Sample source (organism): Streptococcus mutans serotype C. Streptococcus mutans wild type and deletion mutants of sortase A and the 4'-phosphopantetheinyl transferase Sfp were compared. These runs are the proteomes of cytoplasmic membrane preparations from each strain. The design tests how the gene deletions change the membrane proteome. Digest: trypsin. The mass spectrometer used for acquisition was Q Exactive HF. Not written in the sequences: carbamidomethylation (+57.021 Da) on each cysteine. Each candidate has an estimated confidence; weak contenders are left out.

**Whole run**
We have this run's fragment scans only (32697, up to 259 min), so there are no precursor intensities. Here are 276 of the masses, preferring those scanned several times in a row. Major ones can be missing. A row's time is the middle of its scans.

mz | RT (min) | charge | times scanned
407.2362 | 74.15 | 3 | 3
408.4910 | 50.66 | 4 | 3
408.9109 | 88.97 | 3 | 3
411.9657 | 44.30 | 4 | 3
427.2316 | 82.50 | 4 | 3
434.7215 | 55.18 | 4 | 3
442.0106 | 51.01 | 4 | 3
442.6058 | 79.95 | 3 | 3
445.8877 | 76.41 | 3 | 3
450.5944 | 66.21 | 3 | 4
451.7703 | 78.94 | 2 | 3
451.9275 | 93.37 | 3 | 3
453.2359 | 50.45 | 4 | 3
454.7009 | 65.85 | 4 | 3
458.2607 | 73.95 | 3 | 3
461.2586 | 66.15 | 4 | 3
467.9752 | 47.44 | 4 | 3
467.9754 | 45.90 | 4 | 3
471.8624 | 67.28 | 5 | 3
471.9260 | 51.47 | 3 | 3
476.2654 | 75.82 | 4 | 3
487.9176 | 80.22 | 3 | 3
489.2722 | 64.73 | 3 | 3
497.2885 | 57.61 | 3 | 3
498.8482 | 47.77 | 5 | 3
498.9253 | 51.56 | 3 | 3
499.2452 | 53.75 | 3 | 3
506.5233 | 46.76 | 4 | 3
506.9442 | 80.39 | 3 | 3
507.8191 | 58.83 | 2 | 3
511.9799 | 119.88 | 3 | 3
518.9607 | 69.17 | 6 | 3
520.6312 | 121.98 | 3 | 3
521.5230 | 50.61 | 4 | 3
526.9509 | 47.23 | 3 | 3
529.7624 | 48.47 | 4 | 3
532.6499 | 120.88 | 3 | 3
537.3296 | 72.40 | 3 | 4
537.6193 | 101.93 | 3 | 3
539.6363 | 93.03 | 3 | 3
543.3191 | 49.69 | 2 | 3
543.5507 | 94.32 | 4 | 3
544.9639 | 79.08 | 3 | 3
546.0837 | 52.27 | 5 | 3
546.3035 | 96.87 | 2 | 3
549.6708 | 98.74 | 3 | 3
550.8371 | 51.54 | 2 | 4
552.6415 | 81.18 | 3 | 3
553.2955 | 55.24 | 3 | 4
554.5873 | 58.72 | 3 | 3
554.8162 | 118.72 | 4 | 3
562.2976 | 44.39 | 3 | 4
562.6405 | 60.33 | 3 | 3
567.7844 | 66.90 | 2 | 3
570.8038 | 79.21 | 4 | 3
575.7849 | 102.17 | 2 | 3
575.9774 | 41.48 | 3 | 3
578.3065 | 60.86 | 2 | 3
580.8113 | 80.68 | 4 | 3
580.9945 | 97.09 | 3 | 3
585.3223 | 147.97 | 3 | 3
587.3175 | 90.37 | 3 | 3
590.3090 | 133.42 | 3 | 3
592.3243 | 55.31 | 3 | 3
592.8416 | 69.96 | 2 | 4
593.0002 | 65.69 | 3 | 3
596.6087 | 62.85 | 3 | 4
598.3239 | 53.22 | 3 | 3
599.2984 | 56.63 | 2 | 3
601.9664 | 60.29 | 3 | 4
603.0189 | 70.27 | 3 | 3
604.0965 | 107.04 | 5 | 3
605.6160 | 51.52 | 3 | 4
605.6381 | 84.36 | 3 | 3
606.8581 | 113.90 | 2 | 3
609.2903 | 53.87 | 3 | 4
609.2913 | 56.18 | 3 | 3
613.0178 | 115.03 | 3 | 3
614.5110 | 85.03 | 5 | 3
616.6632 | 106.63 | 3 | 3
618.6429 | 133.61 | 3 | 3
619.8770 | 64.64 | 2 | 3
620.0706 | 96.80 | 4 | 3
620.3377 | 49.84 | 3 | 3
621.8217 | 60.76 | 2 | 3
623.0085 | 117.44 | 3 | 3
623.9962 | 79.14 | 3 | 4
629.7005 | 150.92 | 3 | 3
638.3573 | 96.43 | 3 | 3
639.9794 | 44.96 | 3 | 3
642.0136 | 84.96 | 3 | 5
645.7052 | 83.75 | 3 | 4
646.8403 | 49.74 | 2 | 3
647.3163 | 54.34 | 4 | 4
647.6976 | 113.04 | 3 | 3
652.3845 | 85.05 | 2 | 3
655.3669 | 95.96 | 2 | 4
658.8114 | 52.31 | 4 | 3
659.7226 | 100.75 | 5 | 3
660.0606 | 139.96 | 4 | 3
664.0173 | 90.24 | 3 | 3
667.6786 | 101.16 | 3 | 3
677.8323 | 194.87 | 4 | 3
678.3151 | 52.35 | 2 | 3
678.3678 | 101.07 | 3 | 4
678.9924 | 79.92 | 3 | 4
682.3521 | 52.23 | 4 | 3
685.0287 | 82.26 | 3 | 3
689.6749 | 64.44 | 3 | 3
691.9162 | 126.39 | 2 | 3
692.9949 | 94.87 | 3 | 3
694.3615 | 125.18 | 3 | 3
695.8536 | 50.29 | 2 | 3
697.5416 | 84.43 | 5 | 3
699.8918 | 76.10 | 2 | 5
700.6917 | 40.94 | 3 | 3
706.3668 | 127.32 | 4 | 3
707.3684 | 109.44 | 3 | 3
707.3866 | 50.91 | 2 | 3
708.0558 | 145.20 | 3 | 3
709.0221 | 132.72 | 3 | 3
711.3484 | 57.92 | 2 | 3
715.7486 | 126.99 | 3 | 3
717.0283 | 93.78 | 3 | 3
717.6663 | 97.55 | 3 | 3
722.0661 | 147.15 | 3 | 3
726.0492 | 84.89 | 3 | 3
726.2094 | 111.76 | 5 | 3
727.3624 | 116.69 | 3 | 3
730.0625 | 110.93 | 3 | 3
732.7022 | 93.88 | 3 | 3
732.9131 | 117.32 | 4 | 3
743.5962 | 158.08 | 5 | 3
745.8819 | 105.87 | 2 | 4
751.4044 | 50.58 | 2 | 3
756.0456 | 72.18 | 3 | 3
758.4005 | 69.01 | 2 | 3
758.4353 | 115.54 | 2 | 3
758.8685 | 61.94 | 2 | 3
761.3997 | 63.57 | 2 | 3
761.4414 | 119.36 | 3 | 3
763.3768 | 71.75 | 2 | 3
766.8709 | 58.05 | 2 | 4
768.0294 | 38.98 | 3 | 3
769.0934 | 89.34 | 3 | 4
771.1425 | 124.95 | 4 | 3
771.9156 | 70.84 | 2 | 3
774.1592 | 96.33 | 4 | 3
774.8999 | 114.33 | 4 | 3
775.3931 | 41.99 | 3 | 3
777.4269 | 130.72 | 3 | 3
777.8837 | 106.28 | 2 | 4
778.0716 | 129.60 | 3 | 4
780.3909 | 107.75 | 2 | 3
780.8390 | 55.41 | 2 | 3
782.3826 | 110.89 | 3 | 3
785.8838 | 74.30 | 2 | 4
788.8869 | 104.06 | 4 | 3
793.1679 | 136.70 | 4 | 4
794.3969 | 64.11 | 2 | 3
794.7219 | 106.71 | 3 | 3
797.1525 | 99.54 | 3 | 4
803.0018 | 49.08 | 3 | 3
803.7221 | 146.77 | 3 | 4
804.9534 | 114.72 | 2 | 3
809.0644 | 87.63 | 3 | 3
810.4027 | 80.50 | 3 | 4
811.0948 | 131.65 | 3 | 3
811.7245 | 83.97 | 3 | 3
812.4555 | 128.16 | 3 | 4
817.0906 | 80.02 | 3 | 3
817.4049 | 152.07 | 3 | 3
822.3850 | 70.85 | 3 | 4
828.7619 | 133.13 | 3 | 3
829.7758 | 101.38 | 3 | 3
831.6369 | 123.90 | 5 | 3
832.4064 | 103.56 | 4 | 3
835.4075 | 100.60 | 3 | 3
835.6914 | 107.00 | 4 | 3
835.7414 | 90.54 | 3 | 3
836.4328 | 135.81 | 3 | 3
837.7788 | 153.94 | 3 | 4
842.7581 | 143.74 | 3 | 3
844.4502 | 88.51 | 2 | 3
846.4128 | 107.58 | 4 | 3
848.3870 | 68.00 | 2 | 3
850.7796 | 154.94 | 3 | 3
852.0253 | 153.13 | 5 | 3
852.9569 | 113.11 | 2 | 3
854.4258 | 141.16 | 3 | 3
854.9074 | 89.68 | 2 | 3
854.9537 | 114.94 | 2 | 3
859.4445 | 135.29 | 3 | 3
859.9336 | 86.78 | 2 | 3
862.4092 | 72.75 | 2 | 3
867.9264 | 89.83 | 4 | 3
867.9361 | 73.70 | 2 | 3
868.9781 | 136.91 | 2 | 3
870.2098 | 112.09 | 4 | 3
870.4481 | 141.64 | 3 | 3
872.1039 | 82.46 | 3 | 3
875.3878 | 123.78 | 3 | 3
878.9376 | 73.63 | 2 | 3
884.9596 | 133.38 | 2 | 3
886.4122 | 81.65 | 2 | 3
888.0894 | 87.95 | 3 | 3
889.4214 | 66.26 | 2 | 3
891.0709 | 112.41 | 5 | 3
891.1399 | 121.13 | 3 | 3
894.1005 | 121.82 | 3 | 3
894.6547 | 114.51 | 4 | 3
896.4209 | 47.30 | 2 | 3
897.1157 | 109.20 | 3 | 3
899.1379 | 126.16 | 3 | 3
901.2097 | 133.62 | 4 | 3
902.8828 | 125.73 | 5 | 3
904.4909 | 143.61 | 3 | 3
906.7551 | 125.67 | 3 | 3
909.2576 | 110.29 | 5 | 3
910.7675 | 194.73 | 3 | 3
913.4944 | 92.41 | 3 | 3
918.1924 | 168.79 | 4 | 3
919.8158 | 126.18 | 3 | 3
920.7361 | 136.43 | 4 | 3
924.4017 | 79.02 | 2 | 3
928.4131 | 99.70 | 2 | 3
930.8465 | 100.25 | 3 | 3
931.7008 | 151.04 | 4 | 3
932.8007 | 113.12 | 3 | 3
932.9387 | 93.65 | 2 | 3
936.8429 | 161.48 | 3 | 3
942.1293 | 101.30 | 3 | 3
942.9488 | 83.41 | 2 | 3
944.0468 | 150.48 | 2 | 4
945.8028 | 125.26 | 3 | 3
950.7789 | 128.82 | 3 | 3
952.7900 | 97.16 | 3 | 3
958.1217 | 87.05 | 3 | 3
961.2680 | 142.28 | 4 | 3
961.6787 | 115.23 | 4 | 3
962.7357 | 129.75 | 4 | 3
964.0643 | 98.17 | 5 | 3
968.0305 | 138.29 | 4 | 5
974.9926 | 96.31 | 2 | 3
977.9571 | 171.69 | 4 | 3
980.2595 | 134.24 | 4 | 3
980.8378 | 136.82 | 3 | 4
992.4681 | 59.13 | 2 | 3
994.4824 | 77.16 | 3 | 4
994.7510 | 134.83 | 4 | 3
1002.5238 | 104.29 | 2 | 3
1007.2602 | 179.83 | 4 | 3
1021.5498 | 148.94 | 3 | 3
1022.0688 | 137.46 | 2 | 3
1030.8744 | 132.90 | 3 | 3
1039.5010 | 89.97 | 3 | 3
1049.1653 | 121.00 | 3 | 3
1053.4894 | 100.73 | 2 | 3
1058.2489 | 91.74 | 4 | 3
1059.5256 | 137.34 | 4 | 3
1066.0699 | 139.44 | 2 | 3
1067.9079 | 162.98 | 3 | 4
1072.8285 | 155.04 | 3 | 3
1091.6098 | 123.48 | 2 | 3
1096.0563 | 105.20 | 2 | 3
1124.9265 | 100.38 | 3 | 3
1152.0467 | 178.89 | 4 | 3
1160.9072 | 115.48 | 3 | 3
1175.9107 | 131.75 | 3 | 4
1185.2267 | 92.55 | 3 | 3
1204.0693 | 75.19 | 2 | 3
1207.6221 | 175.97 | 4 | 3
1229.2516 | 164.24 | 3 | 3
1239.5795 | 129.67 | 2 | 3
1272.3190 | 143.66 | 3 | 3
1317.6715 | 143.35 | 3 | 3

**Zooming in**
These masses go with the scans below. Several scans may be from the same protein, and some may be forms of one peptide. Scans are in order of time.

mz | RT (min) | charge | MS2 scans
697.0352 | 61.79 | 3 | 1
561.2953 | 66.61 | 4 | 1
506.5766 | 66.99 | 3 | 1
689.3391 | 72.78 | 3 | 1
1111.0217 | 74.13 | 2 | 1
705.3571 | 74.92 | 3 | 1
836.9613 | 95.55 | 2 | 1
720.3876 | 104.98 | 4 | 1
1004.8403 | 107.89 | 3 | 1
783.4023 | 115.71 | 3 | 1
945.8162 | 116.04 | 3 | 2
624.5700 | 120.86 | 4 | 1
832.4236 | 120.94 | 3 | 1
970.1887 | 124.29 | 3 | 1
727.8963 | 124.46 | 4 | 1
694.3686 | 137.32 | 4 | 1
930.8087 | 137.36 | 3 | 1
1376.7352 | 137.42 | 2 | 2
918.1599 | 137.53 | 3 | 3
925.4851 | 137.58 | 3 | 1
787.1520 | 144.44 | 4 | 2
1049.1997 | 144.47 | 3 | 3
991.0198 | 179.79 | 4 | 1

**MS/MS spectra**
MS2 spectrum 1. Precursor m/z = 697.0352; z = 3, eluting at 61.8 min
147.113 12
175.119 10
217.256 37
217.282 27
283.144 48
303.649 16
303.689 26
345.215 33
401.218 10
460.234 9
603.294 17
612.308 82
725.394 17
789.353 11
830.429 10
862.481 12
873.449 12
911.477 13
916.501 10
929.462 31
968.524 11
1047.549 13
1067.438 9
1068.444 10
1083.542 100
Potential peptides:
1. RQQQVMSAIMSQIKDPTK (prob. 90%)
Assigned peaks:
147.113  y1
345.215  y3
460.234  y4
830.429  y15-NH3²⁺
916.501  y8
929.462  b8
1047.549  y9

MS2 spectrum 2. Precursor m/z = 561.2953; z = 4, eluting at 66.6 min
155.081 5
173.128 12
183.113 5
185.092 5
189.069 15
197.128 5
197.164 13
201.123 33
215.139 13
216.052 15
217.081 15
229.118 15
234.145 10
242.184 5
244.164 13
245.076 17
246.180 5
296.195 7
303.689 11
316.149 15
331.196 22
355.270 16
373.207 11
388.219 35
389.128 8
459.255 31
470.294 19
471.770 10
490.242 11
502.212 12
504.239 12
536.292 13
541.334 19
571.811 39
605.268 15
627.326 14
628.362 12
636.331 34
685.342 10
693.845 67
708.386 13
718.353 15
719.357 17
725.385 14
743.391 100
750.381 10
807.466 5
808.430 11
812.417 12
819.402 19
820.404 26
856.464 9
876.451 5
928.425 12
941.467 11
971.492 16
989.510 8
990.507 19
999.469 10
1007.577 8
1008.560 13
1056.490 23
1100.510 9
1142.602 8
Potential peptides:
1. KIIDASDIDEAEDRVIAGPSK (prob. 99%)
Assigned peaks:
155.081  internal GP
185.092  internal PS
201.123  internal ID-CO
217.081  internal DE-CO
229.118  internal ID
234.145  y2
242.184  b2
245.076  internal DE
316.149  internal SDI
331.196  y3
355.270  b3
388.219  y4
389.128  internal DASD
459.255  y5
470.294  b4
471.770  y9²⁺
536.292  y10²⁺
541.334  b5
571.811  y11²⁺
627.326  y12-H2O²⁺
628.362  b6
636.331  y12²⁺
685.342  y13-NH3²⁺
693.845  y13²⁺
725.385  b7-H2O
743.391  b7
750.381  y14²⁺
856.464  b8
971.492  b9
1142.602  y11

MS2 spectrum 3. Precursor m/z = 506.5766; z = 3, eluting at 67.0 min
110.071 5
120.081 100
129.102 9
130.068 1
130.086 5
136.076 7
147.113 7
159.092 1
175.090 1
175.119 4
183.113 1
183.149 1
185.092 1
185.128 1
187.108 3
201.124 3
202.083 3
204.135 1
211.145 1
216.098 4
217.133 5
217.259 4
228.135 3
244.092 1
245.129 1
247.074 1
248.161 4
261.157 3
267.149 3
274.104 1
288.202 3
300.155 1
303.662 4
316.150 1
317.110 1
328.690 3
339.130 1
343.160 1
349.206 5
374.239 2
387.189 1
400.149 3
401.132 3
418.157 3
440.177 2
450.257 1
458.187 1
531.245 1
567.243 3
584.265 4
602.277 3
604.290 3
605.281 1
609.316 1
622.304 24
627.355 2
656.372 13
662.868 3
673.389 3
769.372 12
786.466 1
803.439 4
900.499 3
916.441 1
Potential peptides:
1. TNSDLAFFN[Deamidated]GTTTK (prob. 95%)
Assigned peaks:
120.081  Imm-F
129.102  y1-H2O
130.086  y1-NH3
147.113  y1
185.128  internal LA
202.083  internal NS
216.098  b2
248.161  y2
274.104  internal N[Deamidated]GT
300.155  internal DLA
316.150  internal SDL
317.110  internal NSD
349.206  y3
387.189  internal SDLA
400.149  b4-H2O
401.132  b4-NH3
418.157  b4
450.257  y4
531.245  b5
584.265  b6-H2O
602.277  b6
604.290  y6-H2O
605.281  y6-NH3
622.304  y6
769.372  y7
916.441  y8

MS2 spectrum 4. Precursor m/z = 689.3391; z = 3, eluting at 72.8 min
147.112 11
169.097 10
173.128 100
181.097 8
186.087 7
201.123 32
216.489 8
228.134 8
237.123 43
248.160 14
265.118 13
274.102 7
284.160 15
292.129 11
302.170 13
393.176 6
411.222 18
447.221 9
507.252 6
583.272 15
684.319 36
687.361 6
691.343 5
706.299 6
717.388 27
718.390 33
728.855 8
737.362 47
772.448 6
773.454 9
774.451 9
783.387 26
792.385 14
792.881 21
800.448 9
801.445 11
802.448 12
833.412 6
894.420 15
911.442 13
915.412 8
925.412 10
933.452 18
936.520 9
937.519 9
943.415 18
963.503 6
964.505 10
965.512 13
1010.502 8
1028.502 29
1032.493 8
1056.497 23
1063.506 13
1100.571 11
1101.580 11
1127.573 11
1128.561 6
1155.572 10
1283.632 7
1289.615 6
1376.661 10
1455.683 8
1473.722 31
Potential peptides: no reliable match

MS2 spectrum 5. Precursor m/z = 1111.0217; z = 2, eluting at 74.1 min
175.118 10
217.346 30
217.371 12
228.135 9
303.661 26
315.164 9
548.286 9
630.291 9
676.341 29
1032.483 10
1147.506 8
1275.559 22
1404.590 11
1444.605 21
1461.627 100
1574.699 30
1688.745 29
Potential peptides:
1. LNSAFNIGEQDNNQGAELMR (prob. 99%)
Assigned peaks:
175.118  y1
228.135  b2
315.164  b3
548.286  y4
630.291  b6-NH3
676.341  y6
1032.483  y9
1147.506  y10
1275.559  y11
1404.590  y12
1444.605  y13-NH3
1461.627  y13
1574.699  y14
1688.745  y15

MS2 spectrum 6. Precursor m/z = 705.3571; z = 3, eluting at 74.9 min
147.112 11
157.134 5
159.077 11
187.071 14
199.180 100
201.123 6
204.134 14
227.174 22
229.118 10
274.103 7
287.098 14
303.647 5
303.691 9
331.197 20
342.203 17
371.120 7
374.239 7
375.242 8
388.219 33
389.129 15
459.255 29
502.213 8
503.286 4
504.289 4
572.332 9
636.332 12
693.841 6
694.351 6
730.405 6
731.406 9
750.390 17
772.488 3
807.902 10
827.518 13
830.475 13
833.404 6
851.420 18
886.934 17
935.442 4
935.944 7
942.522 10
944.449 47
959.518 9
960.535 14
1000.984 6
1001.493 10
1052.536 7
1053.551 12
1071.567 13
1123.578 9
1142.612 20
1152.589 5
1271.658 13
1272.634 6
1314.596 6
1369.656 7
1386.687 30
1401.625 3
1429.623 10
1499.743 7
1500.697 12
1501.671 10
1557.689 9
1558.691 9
Against scan 2, this peptide measures about 128.10 Da lighter. Shared peaks include that scan's y3, y4, y5, y11, y12²⁺, y13²⁺ and y14²⁺. Moved by the same mass: that scan's b3 to 227.174 (b2 here).
Potential peptides:
1. IIDASDIDEAEDRVIAGPSK (prob. 99%)
Assigned peaks:
147.112  y1
159.077  internal AS
187.071  internal DA
199.180  a2
201.123  internal ID-CO
227.174  b2
229.118  internal ID
274.103  internal DAS
331.197  y3
342.203  b3
388.219  y4
389.129  internal DASD
459.255  y5
572.332  y6
636.332  y12²⁺
693.841  y13²⁺
750.390  y14²⁺
807.902  y15²⁺
827.518  y8
851.420  y16²⁺
886.934  y17²⁺
935.442  y18-H2O²⁺
935.944  y18-NH3²⁺
942.522  y9
944.449  y18²⁺
1000.984  y19²⁺
1001.493  y19²⁺+i
1053.551  y10-H2O
1071.567  y10
1142.612  y11
1271.658  y12
1369.656  y13-NH3
1386.687  y13
1499.743  y14

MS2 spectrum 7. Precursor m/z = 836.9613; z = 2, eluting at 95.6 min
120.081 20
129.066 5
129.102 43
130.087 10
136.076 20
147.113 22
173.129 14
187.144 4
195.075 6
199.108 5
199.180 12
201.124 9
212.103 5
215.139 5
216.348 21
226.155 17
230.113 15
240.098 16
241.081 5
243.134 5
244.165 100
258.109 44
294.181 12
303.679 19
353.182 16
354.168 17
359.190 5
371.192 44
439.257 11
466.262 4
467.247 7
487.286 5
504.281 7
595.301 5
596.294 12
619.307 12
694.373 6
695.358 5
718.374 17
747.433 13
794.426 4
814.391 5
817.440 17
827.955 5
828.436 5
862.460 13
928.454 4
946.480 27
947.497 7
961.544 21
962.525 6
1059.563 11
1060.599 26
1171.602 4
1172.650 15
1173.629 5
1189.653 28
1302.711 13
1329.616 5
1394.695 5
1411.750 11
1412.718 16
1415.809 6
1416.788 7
Potential peptides:
1. QELIEVVDFLKDPK (prob. 99%)
Assigned peaks:
120.081  Imm-F
129.102  y1-H2O
130.087  y1-NH3
147.113  y1
215.139  internal EL-CO
226.155  y2-H2O
230.113  a2
240.098  b2-H2O
241.081  b2-NH3
243.134  internal EL
244.165  y2
258.109  b2
353.182  b3-H2O
354.168  b3-NH3
359.190  y3
371.192  b3
466.262  b4-H2O
467.247  b4-NH3
487.286  y4
504.281  internal DFLK
595.301  b5-H2O
596.294  b5-NH3
694.373  b6-H2O
695.358  b6-NH3
747.433  y6
794.426  b7-NH3
827.955  prec-H2O²⁺
828.436  prec-NH3²⁺
862.460  y7
961.544  y8
1060.599  y9
1189.653  y10
1302.711  y11
1411.750  b12-H2O
1412.718  b12-NH3
1415.809  y12

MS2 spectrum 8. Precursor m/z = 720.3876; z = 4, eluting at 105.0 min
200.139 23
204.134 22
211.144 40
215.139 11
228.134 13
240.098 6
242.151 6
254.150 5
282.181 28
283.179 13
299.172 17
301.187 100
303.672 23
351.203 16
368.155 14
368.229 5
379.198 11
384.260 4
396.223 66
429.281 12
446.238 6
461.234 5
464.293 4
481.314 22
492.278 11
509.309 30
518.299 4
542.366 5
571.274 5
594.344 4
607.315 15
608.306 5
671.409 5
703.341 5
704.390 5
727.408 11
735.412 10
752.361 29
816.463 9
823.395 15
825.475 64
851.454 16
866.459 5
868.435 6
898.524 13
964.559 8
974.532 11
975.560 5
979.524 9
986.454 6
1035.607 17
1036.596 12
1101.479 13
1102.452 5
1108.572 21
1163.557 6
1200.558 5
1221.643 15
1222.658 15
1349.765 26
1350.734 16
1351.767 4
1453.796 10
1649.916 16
Potential peptides:
1. QQQVMSAIMSQIKDPTKLFTGSAALGK (prob. 60%)
Assigned peaks:
204.134  y2
240.098  b2-NH3
368.155  b3-NH3
704.390  y8
851.454  y9
868.435  b8-H2O
964.559  y10
Likely also present: SVDSSIQIQVDYAGSFGDAAK/3 at m/z 720.01, with y5 461.234, y6 608.306, y8 752.361, y9 823.395, y10 986.454, y11 1101.479, y12 1200.558

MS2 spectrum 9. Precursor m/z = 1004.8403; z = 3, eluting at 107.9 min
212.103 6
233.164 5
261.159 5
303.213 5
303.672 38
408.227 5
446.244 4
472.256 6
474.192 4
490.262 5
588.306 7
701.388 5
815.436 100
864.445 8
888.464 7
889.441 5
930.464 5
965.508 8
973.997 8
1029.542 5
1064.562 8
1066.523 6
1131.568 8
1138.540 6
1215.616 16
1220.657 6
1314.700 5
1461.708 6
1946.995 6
Potential peptides:
1. LFQTVEYWPQGTTFVSVVDPGVGSDRK (prob. 90%)
Assigned peaks:
233.164  a2
261.159  b2
303.213  y2
408.227  y8²⁺
472.256  b4-H2O
490.262  b4
815.436  y8
930.464  y9
1029.542  y10
1066.523  y20²⁺
1215.616  y12
1314.700  y13

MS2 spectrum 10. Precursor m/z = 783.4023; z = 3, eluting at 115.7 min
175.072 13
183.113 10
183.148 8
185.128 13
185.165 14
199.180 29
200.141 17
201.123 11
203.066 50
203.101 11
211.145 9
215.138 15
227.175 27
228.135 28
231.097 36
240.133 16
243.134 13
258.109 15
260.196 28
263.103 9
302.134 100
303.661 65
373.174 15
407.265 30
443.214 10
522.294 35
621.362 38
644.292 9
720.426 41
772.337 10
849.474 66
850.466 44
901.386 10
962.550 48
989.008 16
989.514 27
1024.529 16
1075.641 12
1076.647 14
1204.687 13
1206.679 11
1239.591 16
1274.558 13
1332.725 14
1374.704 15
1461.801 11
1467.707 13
Potential peptides:
1. SDVAGAEEEKQELIEVVDFLK (prob. 99%)
Assigned peaks:
175.072  a2
199.180  internal LI-CO
203.066  b2
215.138  internal EL-CO
227.175  internal LI
228.135  internal VAG
243.134  internal EL
258.109  internal QE
260.196  y2
263.103  internal DF
302.134  b3
373.174  b4
407.265  y3
443.214  internal EVVD
522.294  y4
621.362  y5
720.426  y6
849.474  y7
962.550  y8
1075.641  y9
1076.647  y9+i
1204.687  y10
1332.725  y11

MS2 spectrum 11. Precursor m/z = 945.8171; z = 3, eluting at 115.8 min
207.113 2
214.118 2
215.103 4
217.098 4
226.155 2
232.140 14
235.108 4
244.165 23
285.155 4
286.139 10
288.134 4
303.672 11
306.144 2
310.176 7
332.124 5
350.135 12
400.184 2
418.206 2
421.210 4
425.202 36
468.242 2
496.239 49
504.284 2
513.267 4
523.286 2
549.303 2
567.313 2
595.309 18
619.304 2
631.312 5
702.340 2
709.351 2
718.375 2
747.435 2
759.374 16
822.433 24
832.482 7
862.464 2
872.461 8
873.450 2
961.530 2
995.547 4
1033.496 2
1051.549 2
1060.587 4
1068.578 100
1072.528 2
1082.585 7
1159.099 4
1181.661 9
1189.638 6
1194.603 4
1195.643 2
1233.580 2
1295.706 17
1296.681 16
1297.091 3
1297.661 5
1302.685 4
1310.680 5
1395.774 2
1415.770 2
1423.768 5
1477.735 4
Compared with scan 7, the neutral mass is about 1162.52 Da heavier. The peaks in common include that scan's y2, y6, y7, y8, y9 and y10.
Potential peptides:
1. FSDVAGAEEEKQELIEVVDFLKDPK (prob. 90%)
Assigned peaks:
207.113  a2
217.098  b2-H2O
226.155  y2-H2O
235.108  b2
244.165  y2
332.124  b3-H2O
350.135  b3
747.435  y6
862.464  y7
961.530  y8
1060.587  y9
1189.638  y10

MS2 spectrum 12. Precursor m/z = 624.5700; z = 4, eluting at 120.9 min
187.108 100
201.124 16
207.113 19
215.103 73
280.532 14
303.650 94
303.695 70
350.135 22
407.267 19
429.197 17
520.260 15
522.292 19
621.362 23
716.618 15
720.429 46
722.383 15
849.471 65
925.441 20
Against scan 10, the neutral mass is about 147.07 Da heavier. The peaks in common include scan 10's y3, y4, y5, y6 and y7. Moved by the same mass: that scan's b2 to 350.135 (b3 here).
Potential peptides:
1. FSDVAGAEEEKQELIEVVDFLK (prob. 90%)
Assigned peaks:
207.113  a2
350.135  b3
407.267  y3
522.292  y4
621.362  y5
720.429  y6
849.471  y7

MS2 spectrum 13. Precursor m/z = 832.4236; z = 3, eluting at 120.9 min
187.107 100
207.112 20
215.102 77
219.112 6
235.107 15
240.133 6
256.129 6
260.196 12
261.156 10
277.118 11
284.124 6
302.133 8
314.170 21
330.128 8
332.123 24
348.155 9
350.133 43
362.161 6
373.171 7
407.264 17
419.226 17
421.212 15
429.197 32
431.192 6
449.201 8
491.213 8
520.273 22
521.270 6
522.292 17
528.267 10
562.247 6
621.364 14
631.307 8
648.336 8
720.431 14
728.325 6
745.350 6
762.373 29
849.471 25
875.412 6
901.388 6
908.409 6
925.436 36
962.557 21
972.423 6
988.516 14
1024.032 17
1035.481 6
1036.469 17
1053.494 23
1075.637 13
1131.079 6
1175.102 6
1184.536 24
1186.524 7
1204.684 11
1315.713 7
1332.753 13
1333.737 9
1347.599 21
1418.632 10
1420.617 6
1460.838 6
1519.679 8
Same neutral mass as scan 12, at another charge and at about the same time. The peaks in common include that scan's b3, y3, y4, y5, y6 and y7.
Potential peptides:
1. FSDVAGAEEEKQELIEVVDFLK (prob. 99%)
Assigned peaks:
207.112  a2
235.107  b2
260.196  y2
284.124  internal SDV-H2O
302.133  internal SDV
330.128  internal AEE
332.123  b3-H2O
350.133  b3
373.171  internal SDVA
407.264  y3
431.192  b4-H2O
449.201  b4
522.292  y4
621.364  y5
720.431  y6
849.471  y7
962.557  y8
988.516  y17²⁺
1024.032  y18²⁺
1075.637  y9
1131.079  y20²⁺
1204.684  y10
1315.713  y11-NH3
1332.753  y11
1420.617  b13
1460.838  y12
Likely also present: DVVDVFEATTAYMQYNQTGTNK/3 at m/z 832.38, with b2 215.102, y2 261.156, b3 314.170, y4 419.226, b4 429.197, y5 520.273, b5 528.267, y7 762.373, b8 875.412, y8 925.436, y9 1053.494, y10 1184.536, y11 1347.599, y12 1418.632, y13 1519.679

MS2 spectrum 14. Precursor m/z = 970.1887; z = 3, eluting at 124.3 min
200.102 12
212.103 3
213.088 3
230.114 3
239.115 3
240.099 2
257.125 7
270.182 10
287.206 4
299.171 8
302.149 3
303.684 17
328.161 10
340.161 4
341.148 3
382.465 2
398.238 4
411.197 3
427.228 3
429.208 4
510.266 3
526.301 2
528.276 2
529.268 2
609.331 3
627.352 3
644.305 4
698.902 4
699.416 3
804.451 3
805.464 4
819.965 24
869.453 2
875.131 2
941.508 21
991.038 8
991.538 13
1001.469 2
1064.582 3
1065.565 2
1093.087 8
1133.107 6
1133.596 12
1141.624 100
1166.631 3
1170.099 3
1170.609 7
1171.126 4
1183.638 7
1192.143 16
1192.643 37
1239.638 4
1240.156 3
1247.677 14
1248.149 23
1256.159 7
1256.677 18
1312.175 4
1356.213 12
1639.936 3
Potential peptides:
1. VVAQQTPGFVGADLENVLNEAALVAARR (prob. 90%)
Assigned peaks:
200.102  internal AQ
212.103  internal QT-H2O
230.114  internal QT
257.125  internal QQ
270.182  b3
299.171  internal VAQ
302.149  internal PGF
328.161  internal AQQ
398.238  b4
427.228  internal VAQQ
429.208  internal AQQT
526.301  b5
609.331  b6-H2O
627.352  b6
698.902  y13²⁺
819.965  y15²⁺
941.508  y18²⁺
991.038  y19²⁺
991.538  y19²⁺+i
1064.582  y20²⁺
1093.087  y21²⁺
1133.107  y22-NH3²⁺
1141.624  y22²⁺
1183.638  y23-NH3²⁺
1192.143  y23²⁺
1192.643  y23²⁺+i
1247.677  y24-NH3²⁺
1256.159  y24²⁺

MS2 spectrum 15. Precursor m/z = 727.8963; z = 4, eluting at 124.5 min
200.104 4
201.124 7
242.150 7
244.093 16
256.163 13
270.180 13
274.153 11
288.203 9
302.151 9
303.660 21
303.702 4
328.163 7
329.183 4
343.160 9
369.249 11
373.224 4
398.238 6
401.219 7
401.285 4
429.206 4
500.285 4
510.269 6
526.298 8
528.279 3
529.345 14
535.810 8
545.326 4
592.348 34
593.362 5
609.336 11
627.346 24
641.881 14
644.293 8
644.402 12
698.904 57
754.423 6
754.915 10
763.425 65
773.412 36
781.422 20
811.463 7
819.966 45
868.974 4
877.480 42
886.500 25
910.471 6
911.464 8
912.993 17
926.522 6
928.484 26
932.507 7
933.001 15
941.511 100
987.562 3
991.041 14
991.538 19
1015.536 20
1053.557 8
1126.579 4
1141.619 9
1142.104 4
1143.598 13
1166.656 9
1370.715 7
Same neutral mass as scan 14, in a different charge state and at about the same time. The peaks in common include that scan's b4, b5, b6, y13²⁺, y15²⁺, y18²⁺, y19²⁺ and y22²⁺.
Potential peptides:
1. VVAQQTPGFVGADLENVLNEAALVAARR (prob. 99%)
Assigned peaks:
200.104  internal AQ
242.150  internal VAA
244.093  internal EN
270.180  b3
302.151  internal PGF
328.163  internal AQQ
343.160  internal ENV
398.238  b4
401.219  internal PGFV
429.206  internal AQQT
526.298  b5
535.810  y10²⁺
592.348  y11²⁺
609.336  b6-H2O
627.346  b6
641.881  y12²⁺
698.904  y13²⁺
754.423  y14-H2O²⁺
754.915  y14-NH3²⁺
763.425  y14²⁺
781.422  b8
811.463  y15-NH3²⁺
819.966  y15²⁺
868.974  y16-NH3²⁺
877.480  y16²⁺
910.471  b9-H2O
911.464  b9-NH3
912.993  y17²⁺
928.484  b9
932.507  y18-H2O²⁺
933.001  y18-NH3²⁺
941.511  y18²⁺
991.041  y19²⁺
991.538  y19²⁺+i
1141.619  y22²⁺
1166.656  y11-NH3
Likely also present: VGVIVSSGIGGLQELEDQIIR/3 at m/z 728.07, with b3 256.163, y2 288.203, b4 369.249, y3 401.285, y4 529.345, y6 773.412, y7 886.500, y8 1015.536, y9 1143.598

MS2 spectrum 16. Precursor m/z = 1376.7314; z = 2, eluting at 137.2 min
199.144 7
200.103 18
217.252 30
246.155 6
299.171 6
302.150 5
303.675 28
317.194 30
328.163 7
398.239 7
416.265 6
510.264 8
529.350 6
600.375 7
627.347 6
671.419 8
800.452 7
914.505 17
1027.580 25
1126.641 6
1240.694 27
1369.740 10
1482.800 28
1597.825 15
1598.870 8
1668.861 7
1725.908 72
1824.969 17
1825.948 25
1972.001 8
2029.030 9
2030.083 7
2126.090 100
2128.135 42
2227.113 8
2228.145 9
Potential peptides:
1. VVAQQTPGFVGADLENVLNEAALVAAR (prob. 99%)
Assigned peaks:
199.144  b2
200.103  internal AQ
246.155  y2
299.171  internal VAQ
302.150  internal PGF
317.194  y3
328.163  internal AQQ
398.239  b4
416.265  y4
529.350  y5
600.375  y6
627.347  b6
671.419  y7
800.452  y8
914.505  y9
1027.580  y10
1126.641  y11
1240.694  y12
1369.740  y13
1482.800  y14
1597.825  y15
1668.861  y16
1725.908  b17
1824.969  y18
1972.001  y19
2029.030  y20
2126.090  y21

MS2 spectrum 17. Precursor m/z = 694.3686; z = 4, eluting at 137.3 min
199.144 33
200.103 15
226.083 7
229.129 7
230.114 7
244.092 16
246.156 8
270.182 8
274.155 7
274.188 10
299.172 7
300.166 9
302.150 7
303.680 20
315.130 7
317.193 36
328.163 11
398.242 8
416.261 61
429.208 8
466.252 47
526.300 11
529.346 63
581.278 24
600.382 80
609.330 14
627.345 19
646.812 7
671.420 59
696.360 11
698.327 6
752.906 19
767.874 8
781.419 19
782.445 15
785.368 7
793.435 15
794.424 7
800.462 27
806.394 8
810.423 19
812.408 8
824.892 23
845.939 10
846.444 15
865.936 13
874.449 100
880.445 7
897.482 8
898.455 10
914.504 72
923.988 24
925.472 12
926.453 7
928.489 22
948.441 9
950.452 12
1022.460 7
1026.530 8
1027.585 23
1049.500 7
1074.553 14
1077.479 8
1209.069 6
Compared with scan 16, this peptide measures about 22.00 Da heavier. Shared peaks include that scan's y3, y4, y5, y6, y7, y8, y9 and y10.
Potential peptides:
1. VVAQQTPGFVGADLENVLNEAALVAAR with a sodium ion in place of a proton (+21.982 Da); the site is not settled (prob. 90%)
Assigned peaks:
199.144  b2
200.103  internal AQ
226.083  internal NE-H2O
229.129  y2-NH3
230.114  internal QT
244.092  internal NE
246.156  y2
270.182  b3
299.172  internal VAQ
300.166  y3-NH3
302.150  internal PGF
315.130  internal NEA
317.193  y3
328.163  internal AQQ
398.242  b4
416.261  y4
429.208  internal AQQT
526.300  b5
529.346  y5
600.382  y6
609.330  b6-H2O
627.345  b6
671.420  y7
696.360  y13²⁺
752.906  y14²⁺
781.419  b8
782.445  y8-H2O
800.462  y8
810.423  y15²⁺
845.939  y16²⁺
846.444  y16²⁺+i
865.936  y17-NH3²⁺
874.449  y17²⁺
897.482  y9-NH3
914.504  y9
923.988  y18²⁺
928.489  b9
1027.585  y10
1074.553  y21²⁺

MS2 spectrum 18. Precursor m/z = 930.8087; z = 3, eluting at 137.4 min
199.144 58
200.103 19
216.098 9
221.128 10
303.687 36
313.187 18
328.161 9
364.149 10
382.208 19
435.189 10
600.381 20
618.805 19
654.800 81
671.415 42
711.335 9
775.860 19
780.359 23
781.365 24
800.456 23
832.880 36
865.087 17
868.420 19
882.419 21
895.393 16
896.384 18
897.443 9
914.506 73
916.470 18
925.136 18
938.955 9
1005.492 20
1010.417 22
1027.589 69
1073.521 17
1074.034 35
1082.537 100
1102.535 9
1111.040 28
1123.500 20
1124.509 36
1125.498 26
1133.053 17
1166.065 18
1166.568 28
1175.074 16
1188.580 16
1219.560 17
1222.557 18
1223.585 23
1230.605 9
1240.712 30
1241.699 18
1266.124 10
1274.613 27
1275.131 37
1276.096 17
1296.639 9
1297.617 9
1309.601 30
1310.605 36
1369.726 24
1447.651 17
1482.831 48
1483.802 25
Relative to scan 16, this peptide measures about 37.96 Da heavier. The peaks in common include scan 16's y6, y7, y8, y9, y10, y12, y13 and y14.
Potential peptides:
1. VVAQQTPGFVGADLENVLNEAALVAAR + a calcium ion in place of two protons (+37.947 Da) (site open) (prob. 90%)
Assigned peaks:
199.144  b2
200.103  internal AQ
328.161  internal AQQ
600.381  y6
671.415  y7
800.456  y8
882.419  y17²⁺
914.506  y9
925.136  prec-NH3³⁺
1005.492  y19²⁺
1027.589  y10
1073.521  y21-H2O²⁺
1074.034  y21-NH3²⁺
1082.537  y21²⁺
1133.053  y22²⁺
1188.580  y23-NH3²⁺
1240.712  y12
1296.639  y25²⁺
1369.726  y13
1482.831  y14

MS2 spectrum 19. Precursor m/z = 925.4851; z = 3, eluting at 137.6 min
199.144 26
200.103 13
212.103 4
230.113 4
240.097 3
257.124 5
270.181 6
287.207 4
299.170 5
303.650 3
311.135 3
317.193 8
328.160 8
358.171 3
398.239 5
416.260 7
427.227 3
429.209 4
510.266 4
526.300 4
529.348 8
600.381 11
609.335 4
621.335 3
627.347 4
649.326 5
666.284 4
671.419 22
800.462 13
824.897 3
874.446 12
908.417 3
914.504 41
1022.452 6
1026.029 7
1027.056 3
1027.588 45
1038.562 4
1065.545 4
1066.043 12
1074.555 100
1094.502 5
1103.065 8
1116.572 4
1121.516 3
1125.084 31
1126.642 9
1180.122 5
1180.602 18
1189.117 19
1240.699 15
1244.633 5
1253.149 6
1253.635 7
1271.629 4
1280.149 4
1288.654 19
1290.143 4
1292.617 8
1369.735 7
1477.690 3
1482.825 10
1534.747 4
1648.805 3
Same neutral mass as scan 17, in a different charge state and at about the same time. A modification may sit on another residue here, which would move the fragments between the two sites. Shared peaks include scan 17's y5, y6, y7, y8, y9, y10, y17²⁺ and y21²⁺.
Potential peptides:
1. VVAQQTPGFVGADLENVLNEAALVAAR plus a sodium ion in place of a proton (+21.982 Da), site not determined (prob. 90%)
Assigned peaks:
199.144  b2
200.103  internal AQ
212.103  internal QT-H2O
230.113  internal QT
257.124  internal QQ
270.181  b3
299.170  internal VAQ
317.193  y3
328.160  internal AQQ
358.171  internal QQT
398.239  b4
416.260  y4
427.227  internal VAQQ
429.209  internal AQQT
526.300  b5
529.348  y5
600.381  y6
609.335  b6-H2O
627.347  b6
671.419  y7
800.462  y8
874.446  y17²⁺
914.504  y9
1026.029  y20²⁺
1027.588  y10
1065.545  y21-H2O²⁺
1066.043  y21-NH3²⁺
1074.555  y21²⁺
1116.572  y22-NH3²⁺
1125.084  y22²⁺
1180.602  y23-NH3²⁺
1189.117  y23²⁺
1240.699  y12
1244.633  y24-NH3²⁺
1280.149  y25-NH3²⁺
1288.654  y25²⁺
1292.617  b13
1369.735  y13
1482.825  y14
1534.747  b15
1648.805  b16

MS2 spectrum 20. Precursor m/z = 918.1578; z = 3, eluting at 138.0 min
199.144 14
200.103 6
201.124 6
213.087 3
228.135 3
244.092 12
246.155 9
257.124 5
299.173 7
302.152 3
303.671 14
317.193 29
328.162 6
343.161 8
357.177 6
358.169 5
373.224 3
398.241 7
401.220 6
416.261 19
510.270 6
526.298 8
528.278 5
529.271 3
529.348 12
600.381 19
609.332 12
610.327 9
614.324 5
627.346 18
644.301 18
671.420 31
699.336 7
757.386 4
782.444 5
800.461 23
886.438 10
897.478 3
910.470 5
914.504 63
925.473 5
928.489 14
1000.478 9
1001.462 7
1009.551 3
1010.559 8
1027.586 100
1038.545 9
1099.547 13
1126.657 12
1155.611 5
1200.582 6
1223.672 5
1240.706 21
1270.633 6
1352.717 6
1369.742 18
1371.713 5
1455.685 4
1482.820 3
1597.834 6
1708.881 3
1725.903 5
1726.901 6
Same neutral mass as scan 16, in a different charge state. Shared peaks include that scan's y8, y9, y10, y11, y12, y13, y14 and y15.
Potential peptides:
1. VVAQQTPGFVGADLENVLNEAALVAAR (prob. 99%)
Assigned peaks:
199.144  b2
200.103  internal AQ
228.135  internal LN
244.092  internal EN
246.155  y2
257.124  internal QQ
299.173  internal VAQ
302.152  internal PGF
317.193  y3
328.162  internal AQQ
343.161  internal ENV
357.177  internal LEN
358.169  internal QQT
398.241  b4
401.220  internal PGFV
416.261  y4
526.298  b5
529.348  y5
600.381  y6
609.332  b6-H2O
610.327  b6-NH3
627.346  b6
671.420  y7
782.444  y8-H2O
800.461  y8
897.478  y9-NH3
910.470  b9-H2O
914.504  y9
928.489  b9
1009.551  b10-H2O
1010.559  y10-NH3
1027.586  y10
1126.657  y11
1155.611  b12
1223.672  y12-NH3
1240.706  y12
1270.633  b13
1352.717  y13-NH3
1369.742  y13
1482.820  y14
1597.834  y15
1725.903  b17
1726.901  b17+i

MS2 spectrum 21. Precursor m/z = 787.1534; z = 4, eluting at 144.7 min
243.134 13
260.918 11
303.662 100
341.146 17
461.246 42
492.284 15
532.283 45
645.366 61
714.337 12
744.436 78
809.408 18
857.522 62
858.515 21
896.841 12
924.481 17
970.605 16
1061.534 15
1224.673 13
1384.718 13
Potential peptides:
1. EQTLNQLLIEMDGFEGNENIIVIAATNR (prob. 90%)
Assigned peaks:
243.134  internal IE
341.146  b3-H2O
461.246  y4
532.283  y5
645.366  y6
714.337  b6
744.436  y7
809.408  b7-H2O
857.522  y8
970.605  y9

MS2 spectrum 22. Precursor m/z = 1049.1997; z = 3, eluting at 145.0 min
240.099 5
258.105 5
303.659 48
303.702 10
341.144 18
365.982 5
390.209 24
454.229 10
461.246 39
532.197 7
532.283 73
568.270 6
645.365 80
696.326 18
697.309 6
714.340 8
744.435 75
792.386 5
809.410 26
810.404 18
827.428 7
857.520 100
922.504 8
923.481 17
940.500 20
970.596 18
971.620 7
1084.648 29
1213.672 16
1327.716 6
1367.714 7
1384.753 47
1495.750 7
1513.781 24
Same neutral mass as scan 21, in a different charge state and at about the same time. Recurring here: scan 21's b6, y4, y5, y6, y7, y8 and y9.
Potential peptides:
1. EQTLNQLLIEMDGFEGNENIIVIAATNR (prob. 99%)
Assigned peaks:
240.099  b2-H2O
258.105  b2
341.144  b3-H2O
390.209  y3
454.229  b4-H2O
461.246  y4
532.283  y5
568.270  b5-H2O
645.365  y6
696.326  b6-H2O
697.309  b6-NH3
714.340  b6
744.435  y7
809.410  b7-H2O
810.404  b7-NH3
827.428  b7
857.520  y8
922.504  b8-H2O
923.481  b8-NH3
940.500  b8
970.596  y9
1084.648  y10
1213.672  y11
1327.716  y12
1367.714  y13-NH3
1384.753  y13
1513.781  y14

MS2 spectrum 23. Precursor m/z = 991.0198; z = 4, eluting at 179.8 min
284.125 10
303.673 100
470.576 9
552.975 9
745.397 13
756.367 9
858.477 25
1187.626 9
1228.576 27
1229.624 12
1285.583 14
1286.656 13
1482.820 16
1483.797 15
Potential peptides:
1. LASDHISFEEVGPELAIESIVELPVVETVIEDNLVR (prob. 60%)
Assigned peaks:
284.125  internal GPE
745.397  y6
756.367  b14²⁺
858.477  y7
1187.626  y10
1228.576  b11
1285.583  b12
1482.820  y13

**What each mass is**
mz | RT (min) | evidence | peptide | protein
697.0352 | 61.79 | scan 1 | RQQQVMSAIMSQIKDPTK | Regulatory protein MsrR (A0AAX1K4H7)
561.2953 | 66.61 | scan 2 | KIIDASDIDEAEDRVIAGPSK | ftsH
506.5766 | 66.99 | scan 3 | TNSDLAFFN[Deamidated]GTTTK | ftsH
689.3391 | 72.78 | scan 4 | unknown | -
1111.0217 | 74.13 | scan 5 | LNSAFNIGEQDNNQGAELMR | Regulatory protein MsrR (A0AAX1K4H7)
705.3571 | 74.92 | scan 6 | IIDASDIDEAEDRVIAGPSK | ftsH
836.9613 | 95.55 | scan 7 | QELIEVVDFLKDPK | ftsH
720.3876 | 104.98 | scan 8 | QQQVMSAIMSQIKDPTKLFTGSAALGK (uncertain) | Regulatory protein MsrR (A0AAX1K4H7), if the peptide is right
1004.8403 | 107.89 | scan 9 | LFQTVEYWPQGTTFVSVVDPGVGSDRK | Uncharacterized protein (Q93D99)
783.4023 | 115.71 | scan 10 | SDVAGAEEEKQELIEVVDFLK | ftsH
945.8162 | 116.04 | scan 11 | FSDVAGAEEEKQELIEVVDFLKDPK | ftsH
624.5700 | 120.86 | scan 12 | FSDVAGAEEEKQELIEVVDFLK | ftsH
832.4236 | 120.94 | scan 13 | FSDVAGAEEEKQELIEVVDFLK | ftsH
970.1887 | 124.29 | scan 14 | VVAQQTPGFVGADLENVLNEAALVAARR | ftsH
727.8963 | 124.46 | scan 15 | VVAQQTPGFVGADLENVLNEAALVAARR | ftsH
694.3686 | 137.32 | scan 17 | VVAQQTPGFVGADLENVLNEAALVAAR + a sodium ion in place of a proton (+21.982 Da) (site open) | ftsH
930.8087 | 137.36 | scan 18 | VVAQQTPGFVGADLENVLNEAALVAAR with a calcium ion in place of two protons (+37.947 Da); the site is not settled | ftsH
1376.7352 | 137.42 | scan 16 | VVAQQTPGFVGADLENVLNEAALVAAR | ftsH
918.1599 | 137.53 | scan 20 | VVAQQTPGFVGADLENVLNEAALVAAR | ftsH
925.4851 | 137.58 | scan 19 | VVAQQTPGFVGADLENVLNEAALVAAR with a sodium ion in place of a proton (+21.982 Da) (unlocalised) | ftsH
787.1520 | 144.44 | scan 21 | EQTLNQLLIEMDGFEGNENIIVIAATNR | ftsH
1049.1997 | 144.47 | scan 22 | EQTLNQLLIEMDGFEGNENIIVIAATNR | ftsH
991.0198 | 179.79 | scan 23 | LASDHISFEEVGPELAIESIVELPVVETVIEDNLVR (uncertain) | Uncharacterized protein (Q93D99), if the peptide is right

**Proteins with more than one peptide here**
- Scans 1 and 5: 2 peptides of Regulatory protein MsrR (IGS65_004160, A0AAX1K4H7). These scans cover residues 248-267 and 367-384 of its 462 residues. Scan 8 may belong here too.
- Scans 2, 3, 6, 7, 10, 11, 12, 13, 14, 15, 16, 17, 18, 19, 20, 21 and 22: 10 peptides of ATP-dependent zinc metalloprotease FtsH (ftsH, Q8DWM7). These scans cover residues 81-94, 185-209, 306-333, 382-409 and 412-432 of its 656 residues.